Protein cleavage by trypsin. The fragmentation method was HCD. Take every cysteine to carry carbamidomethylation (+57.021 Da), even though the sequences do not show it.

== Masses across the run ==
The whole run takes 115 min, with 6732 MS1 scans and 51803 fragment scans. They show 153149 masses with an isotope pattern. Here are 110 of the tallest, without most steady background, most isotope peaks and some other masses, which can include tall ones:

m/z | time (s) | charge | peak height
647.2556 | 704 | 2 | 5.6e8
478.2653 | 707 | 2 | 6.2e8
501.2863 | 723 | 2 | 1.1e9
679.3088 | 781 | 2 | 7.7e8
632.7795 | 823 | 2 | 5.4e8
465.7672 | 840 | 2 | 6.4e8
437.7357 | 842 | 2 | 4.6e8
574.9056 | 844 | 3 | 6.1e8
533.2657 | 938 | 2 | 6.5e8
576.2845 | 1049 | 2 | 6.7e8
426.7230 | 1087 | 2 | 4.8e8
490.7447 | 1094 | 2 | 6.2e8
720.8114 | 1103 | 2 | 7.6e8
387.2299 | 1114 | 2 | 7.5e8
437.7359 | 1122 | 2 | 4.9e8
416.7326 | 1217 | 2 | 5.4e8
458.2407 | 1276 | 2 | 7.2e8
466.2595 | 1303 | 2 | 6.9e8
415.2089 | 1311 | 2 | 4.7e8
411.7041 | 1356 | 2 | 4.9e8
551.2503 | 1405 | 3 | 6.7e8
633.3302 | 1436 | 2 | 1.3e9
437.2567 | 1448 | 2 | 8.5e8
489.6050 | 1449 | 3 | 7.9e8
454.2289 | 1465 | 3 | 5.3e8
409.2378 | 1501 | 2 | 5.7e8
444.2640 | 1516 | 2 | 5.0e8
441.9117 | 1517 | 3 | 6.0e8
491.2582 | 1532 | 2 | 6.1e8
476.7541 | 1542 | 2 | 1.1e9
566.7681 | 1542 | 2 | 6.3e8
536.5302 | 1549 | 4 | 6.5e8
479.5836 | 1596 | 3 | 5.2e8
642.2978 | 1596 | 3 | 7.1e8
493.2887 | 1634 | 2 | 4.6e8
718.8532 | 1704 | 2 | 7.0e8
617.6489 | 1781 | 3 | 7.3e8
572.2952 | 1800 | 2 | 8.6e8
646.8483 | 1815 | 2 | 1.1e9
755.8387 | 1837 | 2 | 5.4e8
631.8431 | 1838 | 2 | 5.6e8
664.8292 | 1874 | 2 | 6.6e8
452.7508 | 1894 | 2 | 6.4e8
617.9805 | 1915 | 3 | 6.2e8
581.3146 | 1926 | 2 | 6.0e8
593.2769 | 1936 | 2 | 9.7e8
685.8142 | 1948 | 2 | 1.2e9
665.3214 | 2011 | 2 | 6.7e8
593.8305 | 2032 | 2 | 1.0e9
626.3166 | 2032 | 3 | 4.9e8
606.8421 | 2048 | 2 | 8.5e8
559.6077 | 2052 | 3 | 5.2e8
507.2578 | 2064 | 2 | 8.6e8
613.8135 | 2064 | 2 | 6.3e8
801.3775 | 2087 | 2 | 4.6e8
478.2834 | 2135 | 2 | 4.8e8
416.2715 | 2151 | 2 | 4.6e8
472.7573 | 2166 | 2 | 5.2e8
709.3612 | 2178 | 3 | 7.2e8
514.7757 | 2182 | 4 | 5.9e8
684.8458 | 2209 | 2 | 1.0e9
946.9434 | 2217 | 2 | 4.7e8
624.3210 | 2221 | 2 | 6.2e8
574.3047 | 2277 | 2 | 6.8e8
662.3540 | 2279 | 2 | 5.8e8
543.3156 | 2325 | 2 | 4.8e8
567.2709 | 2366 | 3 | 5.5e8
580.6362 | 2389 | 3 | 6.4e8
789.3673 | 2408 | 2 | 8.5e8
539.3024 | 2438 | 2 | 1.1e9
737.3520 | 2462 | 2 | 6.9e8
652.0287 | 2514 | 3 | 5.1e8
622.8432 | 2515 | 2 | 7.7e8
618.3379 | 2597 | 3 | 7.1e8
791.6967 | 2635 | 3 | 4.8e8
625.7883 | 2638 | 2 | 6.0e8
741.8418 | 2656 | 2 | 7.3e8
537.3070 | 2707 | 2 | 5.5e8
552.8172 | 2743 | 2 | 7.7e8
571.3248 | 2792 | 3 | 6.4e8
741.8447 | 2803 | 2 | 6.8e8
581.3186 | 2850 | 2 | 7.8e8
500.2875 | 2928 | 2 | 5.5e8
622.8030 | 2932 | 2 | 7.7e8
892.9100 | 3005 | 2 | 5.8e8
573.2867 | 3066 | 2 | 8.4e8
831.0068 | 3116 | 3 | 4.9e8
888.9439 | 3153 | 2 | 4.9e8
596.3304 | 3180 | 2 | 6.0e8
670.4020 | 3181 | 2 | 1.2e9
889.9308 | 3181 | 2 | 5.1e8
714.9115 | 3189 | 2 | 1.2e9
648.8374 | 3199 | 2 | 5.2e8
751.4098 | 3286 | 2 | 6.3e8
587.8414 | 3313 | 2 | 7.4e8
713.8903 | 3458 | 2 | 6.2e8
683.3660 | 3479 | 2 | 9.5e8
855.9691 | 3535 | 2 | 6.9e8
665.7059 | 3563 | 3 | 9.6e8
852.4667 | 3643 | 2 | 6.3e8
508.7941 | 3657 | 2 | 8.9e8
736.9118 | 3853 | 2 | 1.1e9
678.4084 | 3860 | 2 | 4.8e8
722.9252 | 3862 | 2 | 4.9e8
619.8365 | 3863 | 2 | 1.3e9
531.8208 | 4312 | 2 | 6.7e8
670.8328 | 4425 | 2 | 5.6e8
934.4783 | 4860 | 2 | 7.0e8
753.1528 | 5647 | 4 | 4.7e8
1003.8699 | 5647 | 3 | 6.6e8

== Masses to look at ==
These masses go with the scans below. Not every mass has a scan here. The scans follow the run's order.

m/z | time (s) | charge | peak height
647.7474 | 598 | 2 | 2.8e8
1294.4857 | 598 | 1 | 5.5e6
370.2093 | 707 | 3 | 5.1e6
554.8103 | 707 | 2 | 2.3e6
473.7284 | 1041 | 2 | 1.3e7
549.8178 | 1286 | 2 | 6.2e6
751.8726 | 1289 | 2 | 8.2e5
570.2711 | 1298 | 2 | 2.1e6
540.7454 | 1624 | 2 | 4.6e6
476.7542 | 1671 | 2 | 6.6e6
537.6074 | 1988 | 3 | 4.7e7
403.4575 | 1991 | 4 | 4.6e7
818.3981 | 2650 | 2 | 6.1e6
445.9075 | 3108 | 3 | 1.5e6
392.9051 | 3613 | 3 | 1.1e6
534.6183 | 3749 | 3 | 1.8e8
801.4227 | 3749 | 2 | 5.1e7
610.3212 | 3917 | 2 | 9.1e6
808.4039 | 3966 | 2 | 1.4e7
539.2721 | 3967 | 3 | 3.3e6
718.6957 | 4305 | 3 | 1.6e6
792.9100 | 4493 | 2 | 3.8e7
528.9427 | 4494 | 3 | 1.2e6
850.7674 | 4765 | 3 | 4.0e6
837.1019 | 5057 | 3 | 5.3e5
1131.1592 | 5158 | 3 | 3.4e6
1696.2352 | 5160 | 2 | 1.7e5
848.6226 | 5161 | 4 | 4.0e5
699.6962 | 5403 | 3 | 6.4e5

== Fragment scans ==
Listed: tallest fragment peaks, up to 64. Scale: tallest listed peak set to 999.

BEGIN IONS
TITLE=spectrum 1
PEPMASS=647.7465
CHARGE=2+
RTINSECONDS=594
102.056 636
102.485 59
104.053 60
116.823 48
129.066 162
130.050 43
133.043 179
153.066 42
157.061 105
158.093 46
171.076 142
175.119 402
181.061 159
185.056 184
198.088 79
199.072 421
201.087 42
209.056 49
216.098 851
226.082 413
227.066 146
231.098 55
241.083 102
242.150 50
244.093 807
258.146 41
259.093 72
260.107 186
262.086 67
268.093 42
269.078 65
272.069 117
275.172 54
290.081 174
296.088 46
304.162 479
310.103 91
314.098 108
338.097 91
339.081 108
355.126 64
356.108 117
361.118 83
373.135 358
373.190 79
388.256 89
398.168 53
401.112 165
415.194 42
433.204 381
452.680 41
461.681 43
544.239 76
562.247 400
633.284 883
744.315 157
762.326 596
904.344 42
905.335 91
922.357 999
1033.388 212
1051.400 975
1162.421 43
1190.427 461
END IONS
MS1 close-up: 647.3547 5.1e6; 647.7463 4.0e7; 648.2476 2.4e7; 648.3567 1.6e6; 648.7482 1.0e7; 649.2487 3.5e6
First choice: NEECEAEEER
Chance of being right: 0.99
Marked peaks: 175.12 (y1), 304.16 (y2), 433.20 (y3), 562.25 (y4), 633.28 (y5), 762.33 (y6), 922.36 (y7), 461.68 (y7++), 1051.40 (y8), 244.09 (b2), 373.14 (b3), 158.09 (y1-NH3), 415.19 (y3-H2O), 544.24 (y4-H2O), 744.32 (y6-H2O), 904.34 (y7-H2O), 905.34 (y7-NH3), 452.68 (y7-H2O++), 1033.39 (y8-H2O), 226.08 (b2-H2O), 227.07 (b2-NH3), 355.13 (b3-H2O), 356.11 (b3-NH3), 216.10 (a2), 201.09 (EA internal), 231.10 (EE-CO internal), 241.08 (EE-H2O internal), 259.09 (EE internal), 262.09 (EC-CO internal), 272.07 (EC-H2O internal), 290.08 (EC internal), 361.12 (CEA internal), 102.06 (imm(E)), 133.04 (imm(C(cam)))

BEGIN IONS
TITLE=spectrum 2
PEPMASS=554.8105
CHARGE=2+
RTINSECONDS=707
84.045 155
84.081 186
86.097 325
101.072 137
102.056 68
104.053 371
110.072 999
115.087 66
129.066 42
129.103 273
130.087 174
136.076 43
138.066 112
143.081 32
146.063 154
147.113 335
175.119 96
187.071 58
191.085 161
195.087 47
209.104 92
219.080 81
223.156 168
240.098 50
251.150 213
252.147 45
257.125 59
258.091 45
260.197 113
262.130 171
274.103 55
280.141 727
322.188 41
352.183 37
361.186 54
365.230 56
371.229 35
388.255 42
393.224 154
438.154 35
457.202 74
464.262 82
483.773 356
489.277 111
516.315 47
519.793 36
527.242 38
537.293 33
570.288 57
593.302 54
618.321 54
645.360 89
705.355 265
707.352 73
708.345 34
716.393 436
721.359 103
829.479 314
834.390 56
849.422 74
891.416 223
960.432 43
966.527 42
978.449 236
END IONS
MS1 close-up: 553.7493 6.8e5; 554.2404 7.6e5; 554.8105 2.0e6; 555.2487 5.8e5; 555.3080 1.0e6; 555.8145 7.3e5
First choice: AAHLAEQQLK
Chance of being right: 0.99
Marked peaks: 147.11 (y1), 260.20 (y2), 388.26 (y3), 516.32 (y4), 645.36 (y5), 716.39 (y6), 829.48 (y7), 483.77 (y8++), 143.08 (b2), 280.14 (b3), 393.22 (b4), 464.26 (b5), 593.30 (b6), 721.36 (b7), 361.19 (b7++), 849.42 (b8), 129.10 (y1-H2O), 130.09 (y1-NH3), 371.23 (y3-NH3), 262.13 (b3-H2O), 352.18 (b7-H2O++), 115.09 (a2), 252.15 (a3), 365.23 (a4), 209.10 (AH internal), 223.16 (HL-CO internal), 251.15 (HL internal), 257.13 (QQ internal), 322.19 (AHL internal), 457.20 (AEQQ internal), 84.05 (imm(E-H2O)), 84.08 (imm(K-NH3)), 86.10 (imm(L/I)), 101.07 (imm(Q)), 102.06 (imm(E)), 110.07 (imm(H))
Probably mixed in: MSGESESNLR/2 at m/z 555.25, with 175.12 (y1), 219.08 (b2), 489.28 (y4), 618.32 (y5), 705.36 (y6), 891.42 (y8), 978.45 (y9)

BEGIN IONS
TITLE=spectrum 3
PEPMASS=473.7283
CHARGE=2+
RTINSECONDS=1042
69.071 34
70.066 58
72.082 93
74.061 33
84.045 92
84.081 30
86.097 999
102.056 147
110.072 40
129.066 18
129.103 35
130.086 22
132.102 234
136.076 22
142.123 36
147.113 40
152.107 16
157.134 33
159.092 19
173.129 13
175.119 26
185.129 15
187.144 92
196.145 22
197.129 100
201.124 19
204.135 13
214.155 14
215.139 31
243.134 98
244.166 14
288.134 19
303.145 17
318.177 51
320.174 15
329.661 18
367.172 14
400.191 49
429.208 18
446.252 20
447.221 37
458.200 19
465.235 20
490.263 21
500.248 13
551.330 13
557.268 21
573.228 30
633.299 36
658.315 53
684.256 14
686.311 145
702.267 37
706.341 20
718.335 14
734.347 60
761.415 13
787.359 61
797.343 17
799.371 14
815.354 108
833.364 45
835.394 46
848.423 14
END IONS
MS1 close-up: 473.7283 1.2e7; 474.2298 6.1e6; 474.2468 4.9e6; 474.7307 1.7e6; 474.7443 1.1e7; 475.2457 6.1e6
First choice: IDRDGEEL
Chance of being right: 0.99
Marked peaks: 132.10 (y1), 718.34 (y6), 833.36 (y7), 500.25 (b4), 557.27 (b5), 686.31 (b6), 815.35 (b7), 243.13 (y2-H2O), 797.34 (b7-H2O), 201.12 (a2), 658.32 (a6), 787.36 (a7), 458.20 (RDGE internal), 84.05 (imm(E-H2O)), 86.10 (imm(L/I)), 102.06 (imm(E))

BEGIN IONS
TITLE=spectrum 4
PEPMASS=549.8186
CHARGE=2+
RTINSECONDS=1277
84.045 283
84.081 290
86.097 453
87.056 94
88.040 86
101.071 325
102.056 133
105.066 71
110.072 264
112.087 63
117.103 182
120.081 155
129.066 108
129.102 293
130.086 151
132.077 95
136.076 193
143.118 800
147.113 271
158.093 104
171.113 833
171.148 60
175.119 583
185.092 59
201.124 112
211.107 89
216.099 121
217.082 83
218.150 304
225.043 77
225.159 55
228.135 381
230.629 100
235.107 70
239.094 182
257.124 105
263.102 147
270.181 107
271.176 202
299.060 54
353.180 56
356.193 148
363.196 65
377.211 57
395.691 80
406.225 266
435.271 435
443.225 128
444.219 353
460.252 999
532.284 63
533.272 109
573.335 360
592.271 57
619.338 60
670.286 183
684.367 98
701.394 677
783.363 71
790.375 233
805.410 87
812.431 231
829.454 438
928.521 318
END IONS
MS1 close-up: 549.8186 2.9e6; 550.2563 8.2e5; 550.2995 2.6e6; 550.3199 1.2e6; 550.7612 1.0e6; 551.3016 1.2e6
First choice: AVVQQLPSTR
Chance of being right: 0.99
Marked peaks: 175.12 (y1), 363.20 (y3), 460.25 (y4), 573.34 (y5), 701.39 (y6), 829.45 (y7), 928.52 (y8), 171.11 (b2), 270.18 (b3), 158.09 (y1-NH3), 443.23 (y4-NH3), 684.37 (y6-NH3), 812.43 (y7-NH3), 406.23 (y7-H2O++), 143.12 (a2), 185.09 (PS internal), 228.14 (VQ internal), 257.12 (QQ internal), 356.19 (VQQ internal), 84.05 (imm(Q-NH3)), 86.10 (imm(L/I)), 101.07 (imm(Q)), 112.09 (imm(R-NH3))

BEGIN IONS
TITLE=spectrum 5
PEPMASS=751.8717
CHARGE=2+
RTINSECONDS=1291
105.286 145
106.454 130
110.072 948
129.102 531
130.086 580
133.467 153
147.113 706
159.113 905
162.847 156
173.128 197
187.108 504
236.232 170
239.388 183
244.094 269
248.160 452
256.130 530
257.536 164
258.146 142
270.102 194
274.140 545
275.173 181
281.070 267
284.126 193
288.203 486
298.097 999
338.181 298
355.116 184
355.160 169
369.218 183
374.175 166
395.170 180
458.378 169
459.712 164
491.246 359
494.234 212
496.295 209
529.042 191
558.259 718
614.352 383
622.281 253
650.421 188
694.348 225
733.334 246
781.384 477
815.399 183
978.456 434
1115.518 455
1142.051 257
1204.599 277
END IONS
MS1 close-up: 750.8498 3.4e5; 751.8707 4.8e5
First choice: SVSIHEQVMENTK with an M+1 precursor
Chance of being right: 0.99
Marked peaks: 147.11 (y1), 248.16 (y2), 491.25 (y4), 622.28 (y5), 978.46 (y8), 1115.52 (y9), 558.26 (y9++), 187.11 (b2), 274.14 (b3), 781.38 (b7), 129.10 (y1-H2O), 130.09 (y1-NH3), 256.13 (b3-H2O), 369.22 (b4-H2O), 159.11 (a2), 244.09 (EN internal), 338.18 (SIH internal), 395.17 (HEQ internal), 494.23 (HEQV internal), 110.07 (imm(H))

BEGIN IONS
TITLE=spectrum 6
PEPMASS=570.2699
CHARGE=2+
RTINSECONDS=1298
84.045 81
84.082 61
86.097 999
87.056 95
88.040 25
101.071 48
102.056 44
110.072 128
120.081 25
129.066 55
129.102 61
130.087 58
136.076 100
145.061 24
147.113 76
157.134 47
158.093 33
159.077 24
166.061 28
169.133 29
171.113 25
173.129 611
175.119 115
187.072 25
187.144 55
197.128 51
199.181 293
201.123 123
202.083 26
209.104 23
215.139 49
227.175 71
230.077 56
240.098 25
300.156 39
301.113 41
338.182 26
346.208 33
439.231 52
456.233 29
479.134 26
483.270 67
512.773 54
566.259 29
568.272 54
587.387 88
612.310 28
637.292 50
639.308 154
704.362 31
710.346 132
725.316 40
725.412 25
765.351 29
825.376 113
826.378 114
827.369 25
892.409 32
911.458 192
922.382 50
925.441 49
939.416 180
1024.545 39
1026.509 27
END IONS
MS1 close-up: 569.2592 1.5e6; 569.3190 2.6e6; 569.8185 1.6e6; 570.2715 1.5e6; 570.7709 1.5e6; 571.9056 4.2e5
First choice: SLNDAAETYR
Chance of being right: 0.99
Marked peaks: 175.12 (y1), 338.18 (y2), 439.23 (y3), 568.27 (y4), 639.31 (y5), 710.35 (y6), 825.38 (y7), 939.42 (y8), 201.12 (b2), 158.09 (y1-NH3), 922.38 (y8-NH3), 173.13 (a2), 159.08 (DA-CO internal), 187.07 (DA internal), 202.08 (ND-CO internal), 230.08 (ND internal), 301.11 (NDA internal), 84.05 (imm(E-H2O)), 86.10 (imm(L/I)), 87.06 (imm(N)), 88.04 (imm(D)), 102.06 (imm(E)), 136.08 (imm(Y)), 826.38 (y7 13C)

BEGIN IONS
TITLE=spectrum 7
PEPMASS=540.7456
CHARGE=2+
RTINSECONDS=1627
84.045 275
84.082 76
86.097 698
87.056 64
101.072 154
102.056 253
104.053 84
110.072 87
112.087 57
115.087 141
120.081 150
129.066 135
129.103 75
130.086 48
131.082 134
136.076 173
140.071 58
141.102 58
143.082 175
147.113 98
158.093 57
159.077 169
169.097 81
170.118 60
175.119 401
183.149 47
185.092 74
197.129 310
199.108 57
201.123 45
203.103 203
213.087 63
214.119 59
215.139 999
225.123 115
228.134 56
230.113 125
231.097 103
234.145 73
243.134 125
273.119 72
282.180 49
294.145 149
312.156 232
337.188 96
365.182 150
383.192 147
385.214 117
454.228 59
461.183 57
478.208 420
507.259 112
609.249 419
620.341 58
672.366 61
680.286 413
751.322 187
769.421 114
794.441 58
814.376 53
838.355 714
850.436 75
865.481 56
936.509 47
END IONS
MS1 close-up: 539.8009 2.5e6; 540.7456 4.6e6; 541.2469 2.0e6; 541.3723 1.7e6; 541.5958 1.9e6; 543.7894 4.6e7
First choice: EISAAMGMDR
Chance of being right: 0.99
Marked peaks: 175.12 (y1), 478.21 (y4), 609.25 (y5), 680.29 (y6), 751.32 (y7), 838.36 (y8), 243.13 (b2), 158.09 (y1-NH3), 273.12 (y2-NH3), 461.18 (y4-NH3), 225.12 (b2-H2O), 312.16 (b3-H2O), 383.19 (b4-H2O), 454.23 (b5-H2O), 102.06 (a1), 215.14 (a2), 115.09 (AA-CO internal), 131.08 (SA-CO internal), 143.08 (AA internal), 159.08 (SA internal), 201.12 (IS internal), 230.11 (SAA internal), 84.05 (imm(E-H2O)), 86.10 (imm(L/I)), 104.05 (imm(M)), 112.09 (imm(R-NH3))

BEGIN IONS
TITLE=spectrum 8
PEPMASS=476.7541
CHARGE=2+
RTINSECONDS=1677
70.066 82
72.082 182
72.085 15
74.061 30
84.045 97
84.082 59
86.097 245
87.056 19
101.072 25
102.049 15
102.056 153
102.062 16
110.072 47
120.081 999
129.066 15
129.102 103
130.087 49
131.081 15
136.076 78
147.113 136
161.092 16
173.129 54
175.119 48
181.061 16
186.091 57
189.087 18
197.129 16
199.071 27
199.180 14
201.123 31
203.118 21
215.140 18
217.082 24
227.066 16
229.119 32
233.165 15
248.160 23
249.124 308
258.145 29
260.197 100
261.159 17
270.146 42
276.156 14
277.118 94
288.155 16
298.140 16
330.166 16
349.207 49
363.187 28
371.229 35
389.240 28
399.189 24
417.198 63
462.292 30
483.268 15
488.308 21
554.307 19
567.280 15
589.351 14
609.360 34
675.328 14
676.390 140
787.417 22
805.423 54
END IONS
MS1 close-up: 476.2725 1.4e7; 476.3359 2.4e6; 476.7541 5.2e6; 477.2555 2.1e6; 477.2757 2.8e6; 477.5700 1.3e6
First choice: FESTVELK
Chance of being right: 0.99
Marked peaks: 147.11 (y1), 260.20 (y2), 389.24 (y3), 488.31 (y4), 589.35 (y5), 676.39 (y6), 805.42 (y7), 277.12 (b2), 129.10 (y1-H2O), 130.09 (y1-NH3), 371.23 (y3-H2O), 787.42 (y7-H2O), 249.12 (a2), 161.09 (ST-CO internal), 173.13 (TV-CO internal), 189.09 (ST internal), 199.07 (ES-H2O internal), 201.12 (TV internal), 217.08 (ES internal), 229.12 (VE internal), 270.15 (STV-H2O internal), 288.16 (STV internal), 330.17 (TVE internal), 417.20 (ESTV internal), 72.08 (imm(V)), 74.06 (imm(T)), 84.05 (imm(E-H2O)), 84.08 (imm(K-NH3)), 86.10 (imm(L/I)), 102.06 (imm(E)), 120.08 (imm(F))

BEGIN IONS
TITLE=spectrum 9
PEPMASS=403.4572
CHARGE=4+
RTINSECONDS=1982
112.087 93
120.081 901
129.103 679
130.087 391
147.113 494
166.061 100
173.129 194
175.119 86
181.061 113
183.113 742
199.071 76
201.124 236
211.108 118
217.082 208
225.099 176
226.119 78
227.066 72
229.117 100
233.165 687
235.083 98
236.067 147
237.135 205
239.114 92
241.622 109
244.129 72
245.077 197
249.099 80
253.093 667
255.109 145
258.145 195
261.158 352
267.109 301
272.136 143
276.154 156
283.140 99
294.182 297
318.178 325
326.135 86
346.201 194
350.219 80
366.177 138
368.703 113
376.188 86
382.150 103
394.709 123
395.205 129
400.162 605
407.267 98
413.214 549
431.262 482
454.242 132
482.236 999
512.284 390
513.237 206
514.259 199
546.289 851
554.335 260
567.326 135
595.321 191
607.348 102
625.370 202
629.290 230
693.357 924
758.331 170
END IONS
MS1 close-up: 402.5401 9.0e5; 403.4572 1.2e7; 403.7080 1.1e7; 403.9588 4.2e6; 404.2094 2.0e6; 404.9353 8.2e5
First choice: EVDRLEDELVHEK
Chance of being right: 0.99
Marked peaks: 147.11 (y1), 276.15 (y2), 413.21 (y3), 512.28 (y4), 625.37 (y5), 229.12 (b2), 129.10 (y1-H2O), 130.09 (y1-NH3), 258.15 (y2-H2O), 395.21 (y3-H2O), 607.35 (y5-H2O), 368.70 (y6-H2O++), 211.11 (b2-H2O), 326.14 (b3-H2O), 482.24 (b4-H2O), 241.62 (b4-H2O++), 595.32 (b5-H2O), 201.12 (a2), 350.22 (LVH internal), 366.18 (VHE internal), 514.26 (DRLE internal), 112.09 (imm(R-NH3))
Probably mixed in: IFDLGNK/2 at m/z 403.72, with 261.16 (b2), 318.18 (y3), 376.19 (b3), 431.26 (y4), 546.29 (b5), 693.36 (y6)

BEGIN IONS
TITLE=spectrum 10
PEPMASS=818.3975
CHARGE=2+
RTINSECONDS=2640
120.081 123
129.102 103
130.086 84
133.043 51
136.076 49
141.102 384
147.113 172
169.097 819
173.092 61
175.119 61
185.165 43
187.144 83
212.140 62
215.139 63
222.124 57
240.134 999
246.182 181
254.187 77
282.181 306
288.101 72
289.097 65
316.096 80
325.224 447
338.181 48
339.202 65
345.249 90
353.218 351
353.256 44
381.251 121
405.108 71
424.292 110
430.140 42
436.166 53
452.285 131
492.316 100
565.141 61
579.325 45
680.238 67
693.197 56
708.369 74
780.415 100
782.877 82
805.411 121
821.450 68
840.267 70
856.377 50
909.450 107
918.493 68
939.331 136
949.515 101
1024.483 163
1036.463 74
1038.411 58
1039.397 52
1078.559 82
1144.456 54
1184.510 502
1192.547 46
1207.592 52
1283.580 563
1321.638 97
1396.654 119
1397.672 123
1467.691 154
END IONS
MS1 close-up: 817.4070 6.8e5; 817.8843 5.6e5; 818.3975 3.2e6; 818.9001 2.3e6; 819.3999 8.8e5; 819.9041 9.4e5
First choice: APAIVCDECQFVVK
Chance of being right: 0.99
Marked peaks: 147.11 (y1), 246.18 (y2), 345.25 (y3), 492.32 (y4), 780.42 (y6), 909.45 (y7), 1024.48 (y8), 1184.51 (y9), 1283.58 (y10), 1396.65 (y11), 1467.69 (y12), 782.88 (y13++), 169.10 (b2), 240.13 (b3), 353.22 (b4), 452.29 (b5), 856.38 (b8), 1144.46 (b10), 129.10 (y1-H2O), 130.09 (y1-NH3), 222.12 (b3-H2O), 141.10 (a2), 212.14 (a3), 325.22 (a4), 424.29 (a5), 282.18 (PAI internal), 289.10 (CQ internal), 381.25 (PAIV internal), 405.11 (CDE internal), 436.17 (CQF internal), 565.14 (CDEC internal), 120.08 (imm(F)), 133.04 (imm(C(cam)))

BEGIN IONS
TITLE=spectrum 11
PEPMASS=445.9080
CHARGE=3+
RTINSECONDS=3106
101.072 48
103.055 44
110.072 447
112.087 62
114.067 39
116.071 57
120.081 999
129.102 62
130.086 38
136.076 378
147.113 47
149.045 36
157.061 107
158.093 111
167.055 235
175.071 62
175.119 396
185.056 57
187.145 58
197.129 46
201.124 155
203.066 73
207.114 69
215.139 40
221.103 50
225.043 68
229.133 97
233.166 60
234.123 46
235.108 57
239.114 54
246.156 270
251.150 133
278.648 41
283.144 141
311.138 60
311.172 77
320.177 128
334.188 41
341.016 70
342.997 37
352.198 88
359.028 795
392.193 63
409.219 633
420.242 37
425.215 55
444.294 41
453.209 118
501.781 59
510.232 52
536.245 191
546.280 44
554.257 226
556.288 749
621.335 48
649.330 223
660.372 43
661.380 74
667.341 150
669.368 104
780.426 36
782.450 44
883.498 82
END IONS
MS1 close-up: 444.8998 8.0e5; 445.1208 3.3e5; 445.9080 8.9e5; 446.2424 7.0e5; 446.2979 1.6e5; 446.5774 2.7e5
First choice: SDLHTLIFYAR
Chance of being right: 0.99
Marked peaks: 175.12 (y1), 246.16 (y2), 409.22 (y3), 556.29 (y4), 278.65 (y4++), 669.37 (y5), 782.45 (y6), 883.50 (y7), 203.07 (b2), 453.21 (b4), 554.26 (b5), 667.34 (b6), 780.43 (b7), 158.09 (y1-NH3), 229.13 (y2-NH3), 392.19 (y3-NH3), 501.78 (y8-H2O++), 185.06 (b2-H2O), 536.25 (b5-H2O), 649.33 (b6-H2O), 175.07 (a2), 425.22 (a4), 187.15 (TL-CO internal), 197.13 (TL-H2O internal), 207.11 (YA-CO internal), 215.14 (TL internal), 221.10 (HT-H2O internal), 235.11 (YA internal), 239.11 (HT internal), 251.15 (LH internal), 283.14 (FY-CO internal), 311.14 (FY internal), 334.19 (LHT-H2O internal), 352.20 (LHT internal), 110.07 (imm(H)), 112.09 (imm(R-NH3)), 120.08 (imm(F)), 136.08 (imm(Y))

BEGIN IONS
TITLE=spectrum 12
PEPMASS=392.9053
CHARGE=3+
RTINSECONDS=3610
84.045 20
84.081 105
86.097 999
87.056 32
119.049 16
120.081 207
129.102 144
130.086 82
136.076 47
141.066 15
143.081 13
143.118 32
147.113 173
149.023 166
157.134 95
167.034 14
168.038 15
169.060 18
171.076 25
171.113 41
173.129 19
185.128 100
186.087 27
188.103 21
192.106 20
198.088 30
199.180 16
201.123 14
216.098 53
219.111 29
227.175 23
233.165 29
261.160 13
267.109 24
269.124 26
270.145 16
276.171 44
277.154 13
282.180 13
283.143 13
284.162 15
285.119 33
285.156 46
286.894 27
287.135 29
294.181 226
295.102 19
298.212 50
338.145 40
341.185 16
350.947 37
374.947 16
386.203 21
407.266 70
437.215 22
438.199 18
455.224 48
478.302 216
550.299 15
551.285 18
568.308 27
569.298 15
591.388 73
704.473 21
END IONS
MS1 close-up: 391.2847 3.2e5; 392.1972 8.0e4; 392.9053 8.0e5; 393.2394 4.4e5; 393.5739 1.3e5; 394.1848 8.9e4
First choice: VANTSLIALFK
Chance of being right: 0.99
Marked peaks: 147.11 (y1), 294.18 (y2), 407.27 (y3), 478.30 (y4), 591.39 (y5), 704.47 (y6), 171.11 (b2), 285.16 (b3), 386.20 (b4), 129.10 (y1-H2O), 130.09 (y1-NH3), 276.17 (y2-H2O), 277.15 (y2-NH3), 455.22 (b5-H2O), 568.31 (b6-H2O), 569.30 (b6-NH3), 143.12 (a2), 157.13 (IA-CO internal), 173.13 (SL-CO internal), 185.13 (IA internal), 186.09 (AN internal), 188.10 (NT-CO internal), 198.09 (NT-H2O internal), 199.18 (LI-CO internal), 201.12 (SL internal), 216.10 (NT internal), 227.18 (LI internal), 233.17 (LF-CO internal), 261.16 (LF internal), 269.12 (ANT-H2O internal), 287.14 (ANT internal), 298.21 (LIA internal), 84.08 (imm(K-NH3)), 86.10 (imm(L/I)), 87.06 (imm(N)), 120.08 (imm(F))

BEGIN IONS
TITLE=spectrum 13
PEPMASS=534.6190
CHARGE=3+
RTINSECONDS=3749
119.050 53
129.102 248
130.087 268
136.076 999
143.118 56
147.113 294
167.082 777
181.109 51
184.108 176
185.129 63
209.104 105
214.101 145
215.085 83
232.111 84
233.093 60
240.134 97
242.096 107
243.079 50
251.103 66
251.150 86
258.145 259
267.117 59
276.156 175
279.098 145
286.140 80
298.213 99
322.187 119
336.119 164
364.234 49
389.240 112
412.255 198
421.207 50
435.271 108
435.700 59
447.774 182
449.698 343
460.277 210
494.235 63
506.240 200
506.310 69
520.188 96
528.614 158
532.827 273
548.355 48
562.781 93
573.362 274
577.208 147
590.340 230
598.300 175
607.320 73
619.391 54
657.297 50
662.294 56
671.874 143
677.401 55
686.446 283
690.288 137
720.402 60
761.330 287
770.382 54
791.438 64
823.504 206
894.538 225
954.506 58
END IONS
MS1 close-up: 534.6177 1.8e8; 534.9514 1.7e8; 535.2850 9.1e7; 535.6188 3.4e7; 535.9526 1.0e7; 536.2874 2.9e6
First choice: QMYDGIAHLIALEK
Chance of being right: 0.99
Marked peaks: 147.11 (y1), 276.16 (y2), 389.24 (y3), 460.28 (y4), 573.36 (y5), 686.45 (y6), 823.50 (y7), 412.26 (y7++), 894.54 (y8), 447.77 (y8++), 532.83 (y10++), 590.34 (y11++), 671.87 (y12++), 129.10 (y1-H2O), 130.09 (y1-NH3), 258.15 (y2-H2O), 242.10 (b2-H2O), 243.08 (b2-NH3), 520.19 (b4-H2O), 577.21 (b5-H2O), 690.29 (b6-H2O), 761.33 (b7-H2O), 449.70 (b8-H2O++), 506.24 (b9-H2O++), 562.78 (b10-H2O++), 598.30 (b11-H2O++), 232.11 (a2), 528.61 (precursor-H2O+++), 181.11 (AH-CO internal), 185.13 (IA internal), 209.10 (AH internal), 251.10 (YD-CO internal), 251.15 (HL internal), 279.10 (YD internal), 286.14 (DGI internal), 298.21 (LIA internal), 322.19 (IAH internal), 336.12 (YDG internal), 364.23 (HLI internal), 435.27 (IAHL internal), 136.08 (imm(Y))

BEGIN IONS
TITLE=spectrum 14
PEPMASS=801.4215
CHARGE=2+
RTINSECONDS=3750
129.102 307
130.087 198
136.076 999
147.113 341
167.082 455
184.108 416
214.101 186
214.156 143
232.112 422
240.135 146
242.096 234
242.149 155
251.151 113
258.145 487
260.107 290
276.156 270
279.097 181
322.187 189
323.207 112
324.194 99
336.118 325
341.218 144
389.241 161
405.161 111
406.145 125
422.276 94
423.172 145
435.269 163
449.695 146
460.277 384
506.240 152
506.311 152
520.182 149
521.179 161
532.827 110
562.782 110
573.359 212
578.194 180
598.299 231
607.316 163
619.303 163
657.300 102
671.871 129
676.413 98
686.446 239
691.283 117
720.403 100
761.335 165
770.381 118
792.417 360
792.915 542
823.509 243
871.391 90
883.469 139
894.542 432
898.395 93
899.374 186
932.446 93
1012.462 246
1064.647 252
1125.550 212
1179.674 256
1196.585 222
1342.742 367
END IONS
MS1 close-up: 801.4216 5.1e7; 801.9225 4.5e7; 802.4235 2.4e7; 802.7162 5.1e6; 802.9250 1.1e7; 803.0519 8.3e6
The same neutral mass as scan 13, at another charge and at about the same time. Shared peaks include scan 13's y3, y4, y5, y6, y7, y8, y10++ and y12++.
First choice: QMYDGIAHLIALEK
Chance of being right: 0.99
Marked peaks: 147.11 (y1), 276.16 (y2), 389.24 (y3), 460.28 (y4), 573.36 (y5), 686.45 (y6), 823.51 (y7), 894.54 (y8), 1064.65 (y10), 532.83 (y10++), 1179.67 (y11), 1342.74 (y12), 671.87 (y12++), 260.11 (b2), 423.17 (b3), 129.10 (y1-H2O), 130.09 (y1-NH3), 258.15 (y2-H2O), 242.10 (b2-H2O), 405.16 (b3-H2O), 406.15 (b3-NH3), 520.18 (b4-H2O), 578.19 (b5-NH3), 691.28 (b6-NH3), 761.34 (b7-H2O), 898.40 (b8-H2O), 899.37 (b8-NH3), 449.70 (b8-H2O++), 1012.46 (b9-NH3), 506.24 (b9-H2O++), 1125.55 (b10-NH3), 562.78 (b10-H2O++), 1196.59 (b11-NH3), 598.30 (b11-H2O++), 232.11 (a2), 792.42 (precursor-H2O++), 792.92 (precursor-NH3++), 242.15 (GIA internal), 251.15 (HL internal), 279.10 (YD internal), 322.19 (IAH internal), 336.12 (YDG internal), 435.27 (IAHL internal), 136.08 (imm(Y))

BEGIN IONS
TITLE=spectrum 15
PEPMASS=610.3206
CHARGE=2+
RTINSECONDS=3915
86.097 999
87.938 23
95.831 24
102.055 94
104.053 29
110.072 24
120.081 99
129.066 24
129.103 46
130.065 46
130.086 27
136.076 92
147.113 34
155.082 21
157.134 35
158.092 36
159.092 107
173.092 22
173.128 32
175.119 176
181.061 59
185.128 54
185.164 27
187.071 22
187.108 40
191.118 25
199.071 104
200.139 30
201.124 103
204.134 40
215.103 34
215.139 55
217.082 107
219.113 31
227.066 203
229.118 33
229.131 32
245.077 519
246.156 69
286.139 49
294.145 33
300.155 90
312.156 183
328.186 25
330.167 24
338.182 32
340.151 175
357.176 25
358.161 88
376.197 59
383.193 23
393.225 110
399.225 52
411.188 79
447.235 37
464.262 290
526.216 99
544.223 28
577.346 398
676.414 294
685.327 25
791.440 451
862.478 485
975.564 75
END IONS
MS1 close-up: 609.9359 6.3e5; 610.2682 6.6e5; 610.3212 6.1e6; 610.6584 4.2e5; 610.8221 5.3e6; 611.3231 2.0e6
First choice: EDIADVIAFAR
Chance of being right: 0.99
Marked peaks: 175.12 (y1), 246.16 (y2), 393.23 (y3), 464.26 (y4), 577.35 (y5), 676.41 (y6), 791.44 (y7), 862.48 (y8), 975.56 (y9), 245.08 (b2), 358.16 (b3), 544.22 (b5), 158.09 (y1-NH3), 229.13 (y2-NH3), 376.20 (y3-NH3), 447.24 (y4-NH3), 227.07 (b2-H2O), 340.15 (b3-H2O), 411.19 (b4-H2O), 526.22 (b5-H2O), 102.06 (a1), 217.08 (a2), 330.17 (a3), 157.13 (IA-CO internal), 185.13 (IA internal), 187.07 (AD internal), 187.11 (DV-CO internal), 191.12 (AF-CO internal), 201.12 (DI-CO internal), 215.10 (DV internal), 219.11 (AF internal), 229.12 (DI internal), 286.14 (ADV internal), 300.16 (DIA internal), 328.19 (DVI internal), 399.23 (IADV internal), 86.10 (imm(L/I)), 120.08 (imm(F))

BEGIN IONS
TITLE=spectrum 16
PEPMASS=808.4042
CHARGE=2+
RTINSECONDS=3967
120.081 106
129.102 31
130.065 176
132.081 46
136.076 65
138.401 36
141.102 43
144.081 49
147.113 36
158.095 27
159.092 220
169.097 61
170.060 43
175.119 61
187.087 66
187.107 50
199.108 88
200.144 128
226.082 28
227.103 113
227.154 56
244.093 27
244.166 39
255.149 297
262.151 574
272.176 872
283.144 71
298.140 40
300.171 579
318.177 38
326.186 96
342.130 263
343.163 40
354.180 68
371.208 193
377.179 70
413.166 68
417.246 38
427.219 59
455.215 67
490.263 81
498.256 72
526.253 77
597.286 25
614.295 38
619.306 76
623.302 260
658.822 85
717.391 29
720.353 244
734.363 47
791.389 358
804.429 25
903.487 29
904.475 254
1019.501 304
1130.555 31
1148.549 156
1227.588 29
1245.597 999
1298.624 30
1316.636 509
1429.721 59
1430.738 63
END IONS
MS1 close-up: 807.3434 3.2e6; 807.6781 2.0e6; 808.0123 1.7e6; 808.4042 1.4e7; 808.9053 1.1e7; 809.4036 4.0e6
First choice: WLAPEDLATELDSR
Chance of being right: 0.99
Marked peaks: 175.12 (y1), 262.15 (y2), 377.18 (y3), 490.26 (y4), 619.31 (y5), 720.35 (y6), 791.39 (y7), 904.48 (y8), 1019.50 (y9), 1148.55 (y10), 1245.60 (y11), 623.30 (y11++), 1316.64 (y12), 658.82 (y12++), 1429.72 (y13), 300.17 (b2), 371.21 (b3), 1227.59 (y11-H2O), 614.30 (y11-H2O++), 1298.62 (y12-H2O), 272.18 (a2), 141.10 (AP-CO internal), 169.10 (AP internal), 199.11 (PE-CO internal), 227.10 (PE internal), 298.14 (APE internal), 342.13 (PED internal), 413.17 (APED internal), 455.22 (PEDL internal), 526.25 (PEDLA internal), 159.09 (imm(W))

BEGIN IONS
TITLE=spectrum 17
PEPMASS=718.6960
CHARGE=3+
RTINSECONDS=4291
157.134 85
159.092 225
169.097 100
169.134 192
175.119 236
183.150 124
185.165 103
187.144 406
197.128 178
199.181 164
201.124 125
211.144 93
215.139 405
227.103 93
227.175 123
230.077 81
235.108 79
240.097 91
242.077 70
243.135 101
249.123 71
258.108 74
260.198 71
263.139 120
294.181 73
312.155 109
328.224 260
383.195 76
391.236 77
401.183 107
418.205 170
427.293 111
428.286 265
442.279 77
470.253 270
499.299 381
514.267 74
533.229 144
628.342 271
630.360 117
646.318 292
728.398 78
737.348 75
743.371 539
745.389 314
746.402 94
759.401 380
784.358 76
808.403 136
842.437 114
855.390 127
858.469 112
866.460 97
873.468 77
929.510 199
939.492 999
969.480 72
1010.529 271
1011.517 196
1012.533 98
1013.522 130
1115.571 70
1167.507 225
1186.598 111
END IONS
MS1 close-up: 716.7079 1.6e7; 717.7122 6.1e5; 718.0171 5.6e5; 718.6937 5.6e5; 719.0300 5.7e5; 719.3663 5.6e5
First choice: NDPETLNAIADAGIILDNER
Chance of being right: 0.99
Marked peaks: 175.12 (y1), 418.21 (y3), 533.23 (y4), 646.32 (y5), 759.40 (y6), 929.51 (y8), 1115.57 (y10), 1186.60 (y11), 230.08 (b2), 784.36 (b7), 855.39 (b8), 401.18 (y3-NH3), 1011.52 (y19-H2O++), 258.11 (ADA internal)

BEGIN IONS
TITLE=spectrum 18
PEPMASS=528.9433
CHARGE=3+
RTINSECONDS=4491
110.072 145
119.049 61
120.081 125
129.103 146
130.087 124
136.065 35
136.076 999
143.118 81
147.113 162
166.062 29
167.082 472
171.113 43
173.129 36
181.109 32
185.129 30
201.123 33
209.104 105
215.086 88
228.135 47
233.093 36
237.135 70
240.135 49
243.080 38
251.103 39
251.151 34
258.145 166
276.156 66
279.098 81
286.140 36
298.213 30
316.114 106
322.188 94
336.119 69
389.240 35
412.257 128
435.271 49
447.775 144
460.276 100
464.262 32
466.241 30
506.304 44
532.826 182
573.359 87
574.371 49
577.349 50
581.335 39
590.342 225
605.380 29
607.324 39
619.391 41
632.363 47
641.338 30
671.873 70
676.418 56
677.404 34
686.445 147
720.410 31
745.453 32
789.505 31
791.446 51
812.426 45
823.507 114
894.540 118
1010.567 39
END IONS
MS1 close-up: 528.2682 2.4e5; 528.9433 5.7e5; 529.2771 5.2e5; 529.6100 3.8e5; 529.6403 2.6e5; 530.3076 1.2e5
Against scan 14, the neutral mass is about 17.02 Da lighter. The peaks in common include that scan's y3, y4, y5, y6, y7, y8, y10++ and y12++. Shifted by that mass: that scan's b2 to 243.08.
First choice: (pyro)-QMYDGIAHLIALEK
Chance of being right: 0.99
Marked peaks: 147.11 (y1), 276.16 (y2), 389.24 (y3), 460.28 (y4), 573.36 (y5), 686.45 (y6), 823.51 (y7), 412.26 (y7++), 894.54 (y8), 447.78 (y8++), 532.83 (y10++), 590.34 (y11++), 671.87 (y12++), 243.08 (b2), 129.10 (y1-H2O), 130.09 (y1-NH3), 258.15 (y2-H2O), 581.34 (y11-H2O++), 215.09 (a2), 143.12 (GI-CO internal), 171.11 (GI internal), 181.11 (AH-CO internal), 185.13 (IA internal), 209.10 (AH internal), 251.10 (YD-CO internal), 251.15 (HL internal), 279.10 (YD internal), 286.14 (DGI internal), 298.21 (LIA internal), 322.19 (IAH internal), 336.12 (YDG internal), 435.27 (IAHL internal), 110.07 (imm(H)), 136.08 (imm(Y))

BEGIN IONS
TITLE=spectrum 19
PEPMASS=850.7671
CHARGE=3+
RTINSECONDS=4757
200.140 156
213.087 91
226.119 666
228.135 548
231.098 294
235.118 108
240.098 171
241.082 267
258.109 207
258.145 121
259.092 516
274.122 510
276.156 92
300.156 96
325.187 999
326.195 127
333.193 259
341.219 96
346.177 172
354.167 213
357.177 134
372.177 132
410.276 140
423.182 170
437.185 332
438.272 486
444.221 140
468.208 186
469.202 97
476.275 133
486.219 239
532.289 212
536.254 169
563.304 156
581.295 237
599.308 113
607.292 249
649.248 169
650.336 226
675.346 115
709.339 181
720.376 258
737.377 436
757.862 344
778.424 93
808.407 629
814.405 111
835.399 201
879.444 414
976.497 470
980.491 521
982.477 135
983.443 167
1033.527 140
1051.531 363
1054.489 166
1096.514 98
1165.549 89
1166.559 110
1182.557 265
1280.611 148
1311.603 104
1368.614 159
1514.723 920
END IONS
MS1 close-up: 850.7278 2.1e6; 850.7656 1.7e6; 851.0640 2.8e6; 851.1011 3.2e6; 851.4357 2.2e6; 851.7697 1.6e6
First choice: EEINLPQVIPHNMQEFVAQWK
Chance of being right: 0.99
Marked peaks: 333.19 (y2), 532.29 (y4), 778.42 (y6), 1166.56 (y9), 1280.61 (y10), 709.34 (y11++), 1514.72 (y12), 757.86 (y12++), 814.41 (y13++), 976.50 (y16++), 259.09 (b2), 372.18 (b3), 486.22 (b4), 599.31 (b5), 444.22 (y3-NH3), 241.08 (b2-H2O), 354.17 (b3-H2O), 468.21 (b4-H2O), 581.30 (b5-H2O), 231.10 (a2), 325.19 (NLP internal), 341.22 (INL internal), 357.18 (EIN internal), 438.27 (INLP internal)
Probably mixed in: LCYVALDFEQEMATAASSSSLEK/3 at m/z 850.73, with 274.12 (b2), 276.16 (y2), 437.19 (b3), 476.28 (y4), 536.25 (b4), 563.30 (y5), 607.29 (b5), 650.34 (y6), 720.38 (b6), 808.41 (y8), 835.40 (b7), 879.44 (y9), 980.49 (y10), 982.48 (b8), 1051.53 (y11), 1311.60 (y13), 1368.61 (b11)

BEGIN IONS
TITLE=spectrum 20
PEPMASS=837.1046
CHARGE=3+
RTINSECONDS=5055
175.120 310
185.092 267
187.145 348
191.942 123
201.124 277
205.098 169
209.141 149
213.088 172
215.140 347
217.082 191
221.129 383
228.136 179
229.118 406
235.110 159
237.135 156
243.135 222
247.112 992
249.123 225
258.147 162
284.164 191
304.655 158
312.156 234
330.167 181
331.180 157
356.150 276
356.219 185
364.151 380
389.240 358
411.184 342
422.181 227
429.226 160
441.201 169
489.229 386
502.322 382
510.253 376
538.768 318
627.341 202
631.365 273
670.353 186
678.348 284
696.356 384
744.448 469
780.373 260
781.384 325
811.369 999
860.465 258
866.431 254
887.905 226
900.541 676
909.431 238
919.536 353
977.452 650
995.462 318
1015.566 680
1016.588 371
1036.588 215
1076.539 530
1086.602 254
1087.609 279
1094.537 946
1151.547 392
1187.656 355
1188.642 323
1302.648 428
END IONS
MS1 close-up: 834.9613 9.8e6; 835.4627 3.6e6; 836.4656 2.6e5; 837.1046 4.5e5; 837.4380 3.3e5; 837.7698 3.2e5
First choice: LCHVSVDPSVIDTADGVLELIEK
Chance of being right: 0.99
Marked peaks: 389.24 (y3), 502.32 (y4), 631.37 (y5), 744.45 (y6), 900.54 (y8), 1015.57 (y9), 1086.60 (y10), 1187.66 (y11), 411.18 (b3), 510.25 (b4), 696.36 (b6), 811.37 (b7), 995.46 (b9), 1094.54 (b10), 258.15 (y2-H2O), 678.35 (b6-H2O), 977.45 (b9-H2O), 489.23 (b9-H2O++), 1076.54 (b10-H2O), 538.77 (b10-H2O++), 185.09 (PS internal), 201.12 (ID-CO internal), 209.14 (HV-CO internal), 213.09 (DP internal), 215.14 (LE-CO internal), 217.08 (DT internal), 229.12 (ID internal), 237.14 (HV internal), 243.14 (LE internal), 312.16 (VDP internal), 330.17 (IDT internal), 356.22 (LEL internal), 1087.61 (y10 13C)

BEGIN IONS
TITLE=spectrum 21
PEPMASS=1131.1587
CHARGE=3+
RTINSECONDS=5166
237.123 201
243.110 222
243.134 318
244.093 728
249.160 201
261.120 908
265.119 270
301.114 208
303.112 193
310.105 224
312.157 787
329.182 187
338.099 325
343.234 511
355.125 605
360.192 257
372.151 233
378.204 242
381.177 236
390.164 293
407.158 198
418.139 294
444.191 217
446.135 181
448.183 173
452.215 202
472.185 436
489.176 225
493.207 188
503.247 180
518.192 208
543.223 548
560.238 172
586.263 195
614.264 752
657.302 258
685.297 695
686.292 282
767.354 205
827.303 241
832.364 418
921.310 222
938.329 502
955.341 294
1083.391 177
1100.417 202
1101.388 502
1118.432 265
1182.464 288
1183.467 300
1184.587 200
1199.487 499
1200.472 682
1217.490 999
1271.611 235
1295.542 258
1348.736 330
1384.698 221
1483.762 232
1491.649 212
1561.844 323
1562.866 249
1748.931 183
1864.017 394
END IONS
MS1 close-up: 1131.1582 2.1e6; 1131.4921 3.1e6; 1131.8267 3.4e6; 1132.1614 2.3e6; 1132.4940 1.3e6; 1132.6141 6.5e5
First choice: QSSCYSNQYVPVDCAAAFGNEYITYIENQ
Chance of being right: 0.90
Marked peaks: 261.12 (y2), 390.16 (y3), 503.25 (y4), 767.35 (y6), 827.30 (b7), 955.34 (b8), 1118.43 (b9), 1217.49 (b10), 243.11 (y2-H2O), 244.09 (y2-NH3), 372.15 (y3-H2O), 446.14 (b4-NH3), 938.33 (b8-NH3), 1100.42 (b9-H2O), 1101.39 (b9-NH3), 1199.49 (b10-H2O), 1200.47 (b10-NH3), 301.11 (GNE internal), 303.11 (CAA internal), 312.16 (PVD internal), 360.19 (YVP internal), 378.20 (YIT internal), 407.16 (NEY internal), 418.14 (DCAA internal), 448.18 (FGNE internal), 472.19 (PVDC internal), 493.21 (YSNQ internal), 543.22 (PVDCA internal), 614.26 (PVDCAA internal)

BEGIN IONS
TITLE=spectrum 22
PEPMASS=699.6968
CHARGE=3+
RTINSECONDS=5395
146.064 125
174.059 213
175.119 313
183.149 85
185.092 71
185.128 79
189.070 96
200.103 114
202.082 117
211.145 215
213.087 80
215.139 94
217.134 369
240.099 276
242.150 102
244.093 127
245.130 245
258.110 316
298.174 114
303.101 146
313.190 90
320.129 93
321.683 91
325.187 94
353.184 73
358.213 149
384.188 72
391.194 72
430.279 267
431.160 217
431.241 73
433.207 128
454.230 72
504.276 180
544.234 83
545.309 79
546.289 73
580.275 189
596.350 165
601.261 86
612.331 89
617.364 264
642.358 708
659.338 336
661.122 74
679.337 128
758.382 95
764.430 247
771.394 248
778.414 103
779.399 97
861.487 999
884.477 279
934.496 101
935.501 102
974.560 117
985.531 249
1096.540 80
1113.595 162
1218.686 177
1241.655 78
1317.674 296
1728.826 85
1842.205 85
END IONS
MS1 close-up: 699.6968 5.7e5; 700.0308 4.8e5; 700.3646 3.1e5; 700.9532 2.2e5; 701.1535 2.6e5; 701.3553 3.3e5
First choice: (ac)-MEQIGAALQQTLEPDAAIR
Chance of being right: 0.99
Marked peaks: 175.12 (y1), 430.28 (y4), 545.31 (y5), 642.36 (y6), 321.68 (y6++), 771.39 (y7), 884.48 (y8), 985.53 (y9), 1113.60 (y10), 1241.66 (y11), 174.06 (b1), 303.10 (b2), 431.16 (b3), 601.26 (b5), 612.33 (y11-H2O++), 146.06 (a1), 200.10 (GAA internal), 242.15 (IGA internal), 258.11 (DAA internal), 313.19 (ALQ internal)

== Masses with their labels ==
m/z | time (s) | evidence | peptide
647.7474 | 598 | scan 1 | NEECEAEEER
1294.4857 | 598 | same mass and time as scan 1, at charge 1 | NEECEAEEER
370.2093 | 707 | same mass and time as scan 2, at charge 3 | AAHLAEQQLK
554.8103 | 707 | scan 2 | AAHLAEQQLK
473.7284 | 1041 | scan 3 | IDRDGEEL
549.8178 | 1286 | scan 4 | AVVQQLPSTR
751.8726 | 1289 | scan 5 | SVSIHEQVMENTK with an M+1 precursor
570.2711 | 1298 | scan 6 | SLNDAAETYR
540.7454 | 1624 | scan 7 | EISAAMGMDR
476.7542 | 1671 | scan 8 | FESTVELK
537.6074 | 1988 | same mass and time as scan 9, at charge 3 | EVDRLEDELVHEK
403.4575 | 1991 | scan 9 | EVDRLEDELVHEK
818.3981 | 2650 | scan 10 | APAIVCDECQFVVK
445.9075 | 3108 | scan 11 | SDLHTLIFYAR
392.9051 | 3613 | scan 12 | VANTSLIALFK
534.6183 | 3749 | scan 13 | QMYDGIAHLIALEK
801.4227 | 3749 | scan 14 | QMYDGIAHLIALEK
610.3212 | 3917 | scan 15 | EDIADVIAFAR
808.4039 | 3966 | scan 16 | WLAPEDLATELDSR
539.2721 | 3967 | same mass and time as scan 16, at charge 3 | WLAPEDLATELDSR
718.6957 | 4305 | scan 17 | NDPETLNAIADAGIILDNER
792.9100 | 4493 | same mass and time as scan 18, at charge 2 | (pyro)-QMYDGIAHLIALEK
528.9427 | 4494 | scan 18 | (pyro)-QMYDGIAHLIALEK
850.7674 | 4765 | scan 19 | EEINLPQVIPHNMQEFVAQWK
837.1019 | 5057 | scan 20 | LCHVSVDPSVIDTADGVLELIEK
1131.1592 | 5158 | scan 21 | QSSCYSNQYVPVDCAAAFGNEYITYIENQ
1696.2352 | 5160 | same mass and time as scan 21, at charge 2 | QSSCYSNQYVPVDCAAAFGNEYITYIENQ
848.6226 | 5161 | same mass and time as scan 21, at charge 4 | QSSCYSNQYVPVDCAAAFGNEYITYIENQ
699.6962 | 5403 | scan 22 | (ac)-MEQIGAALQQTLEPDAAIR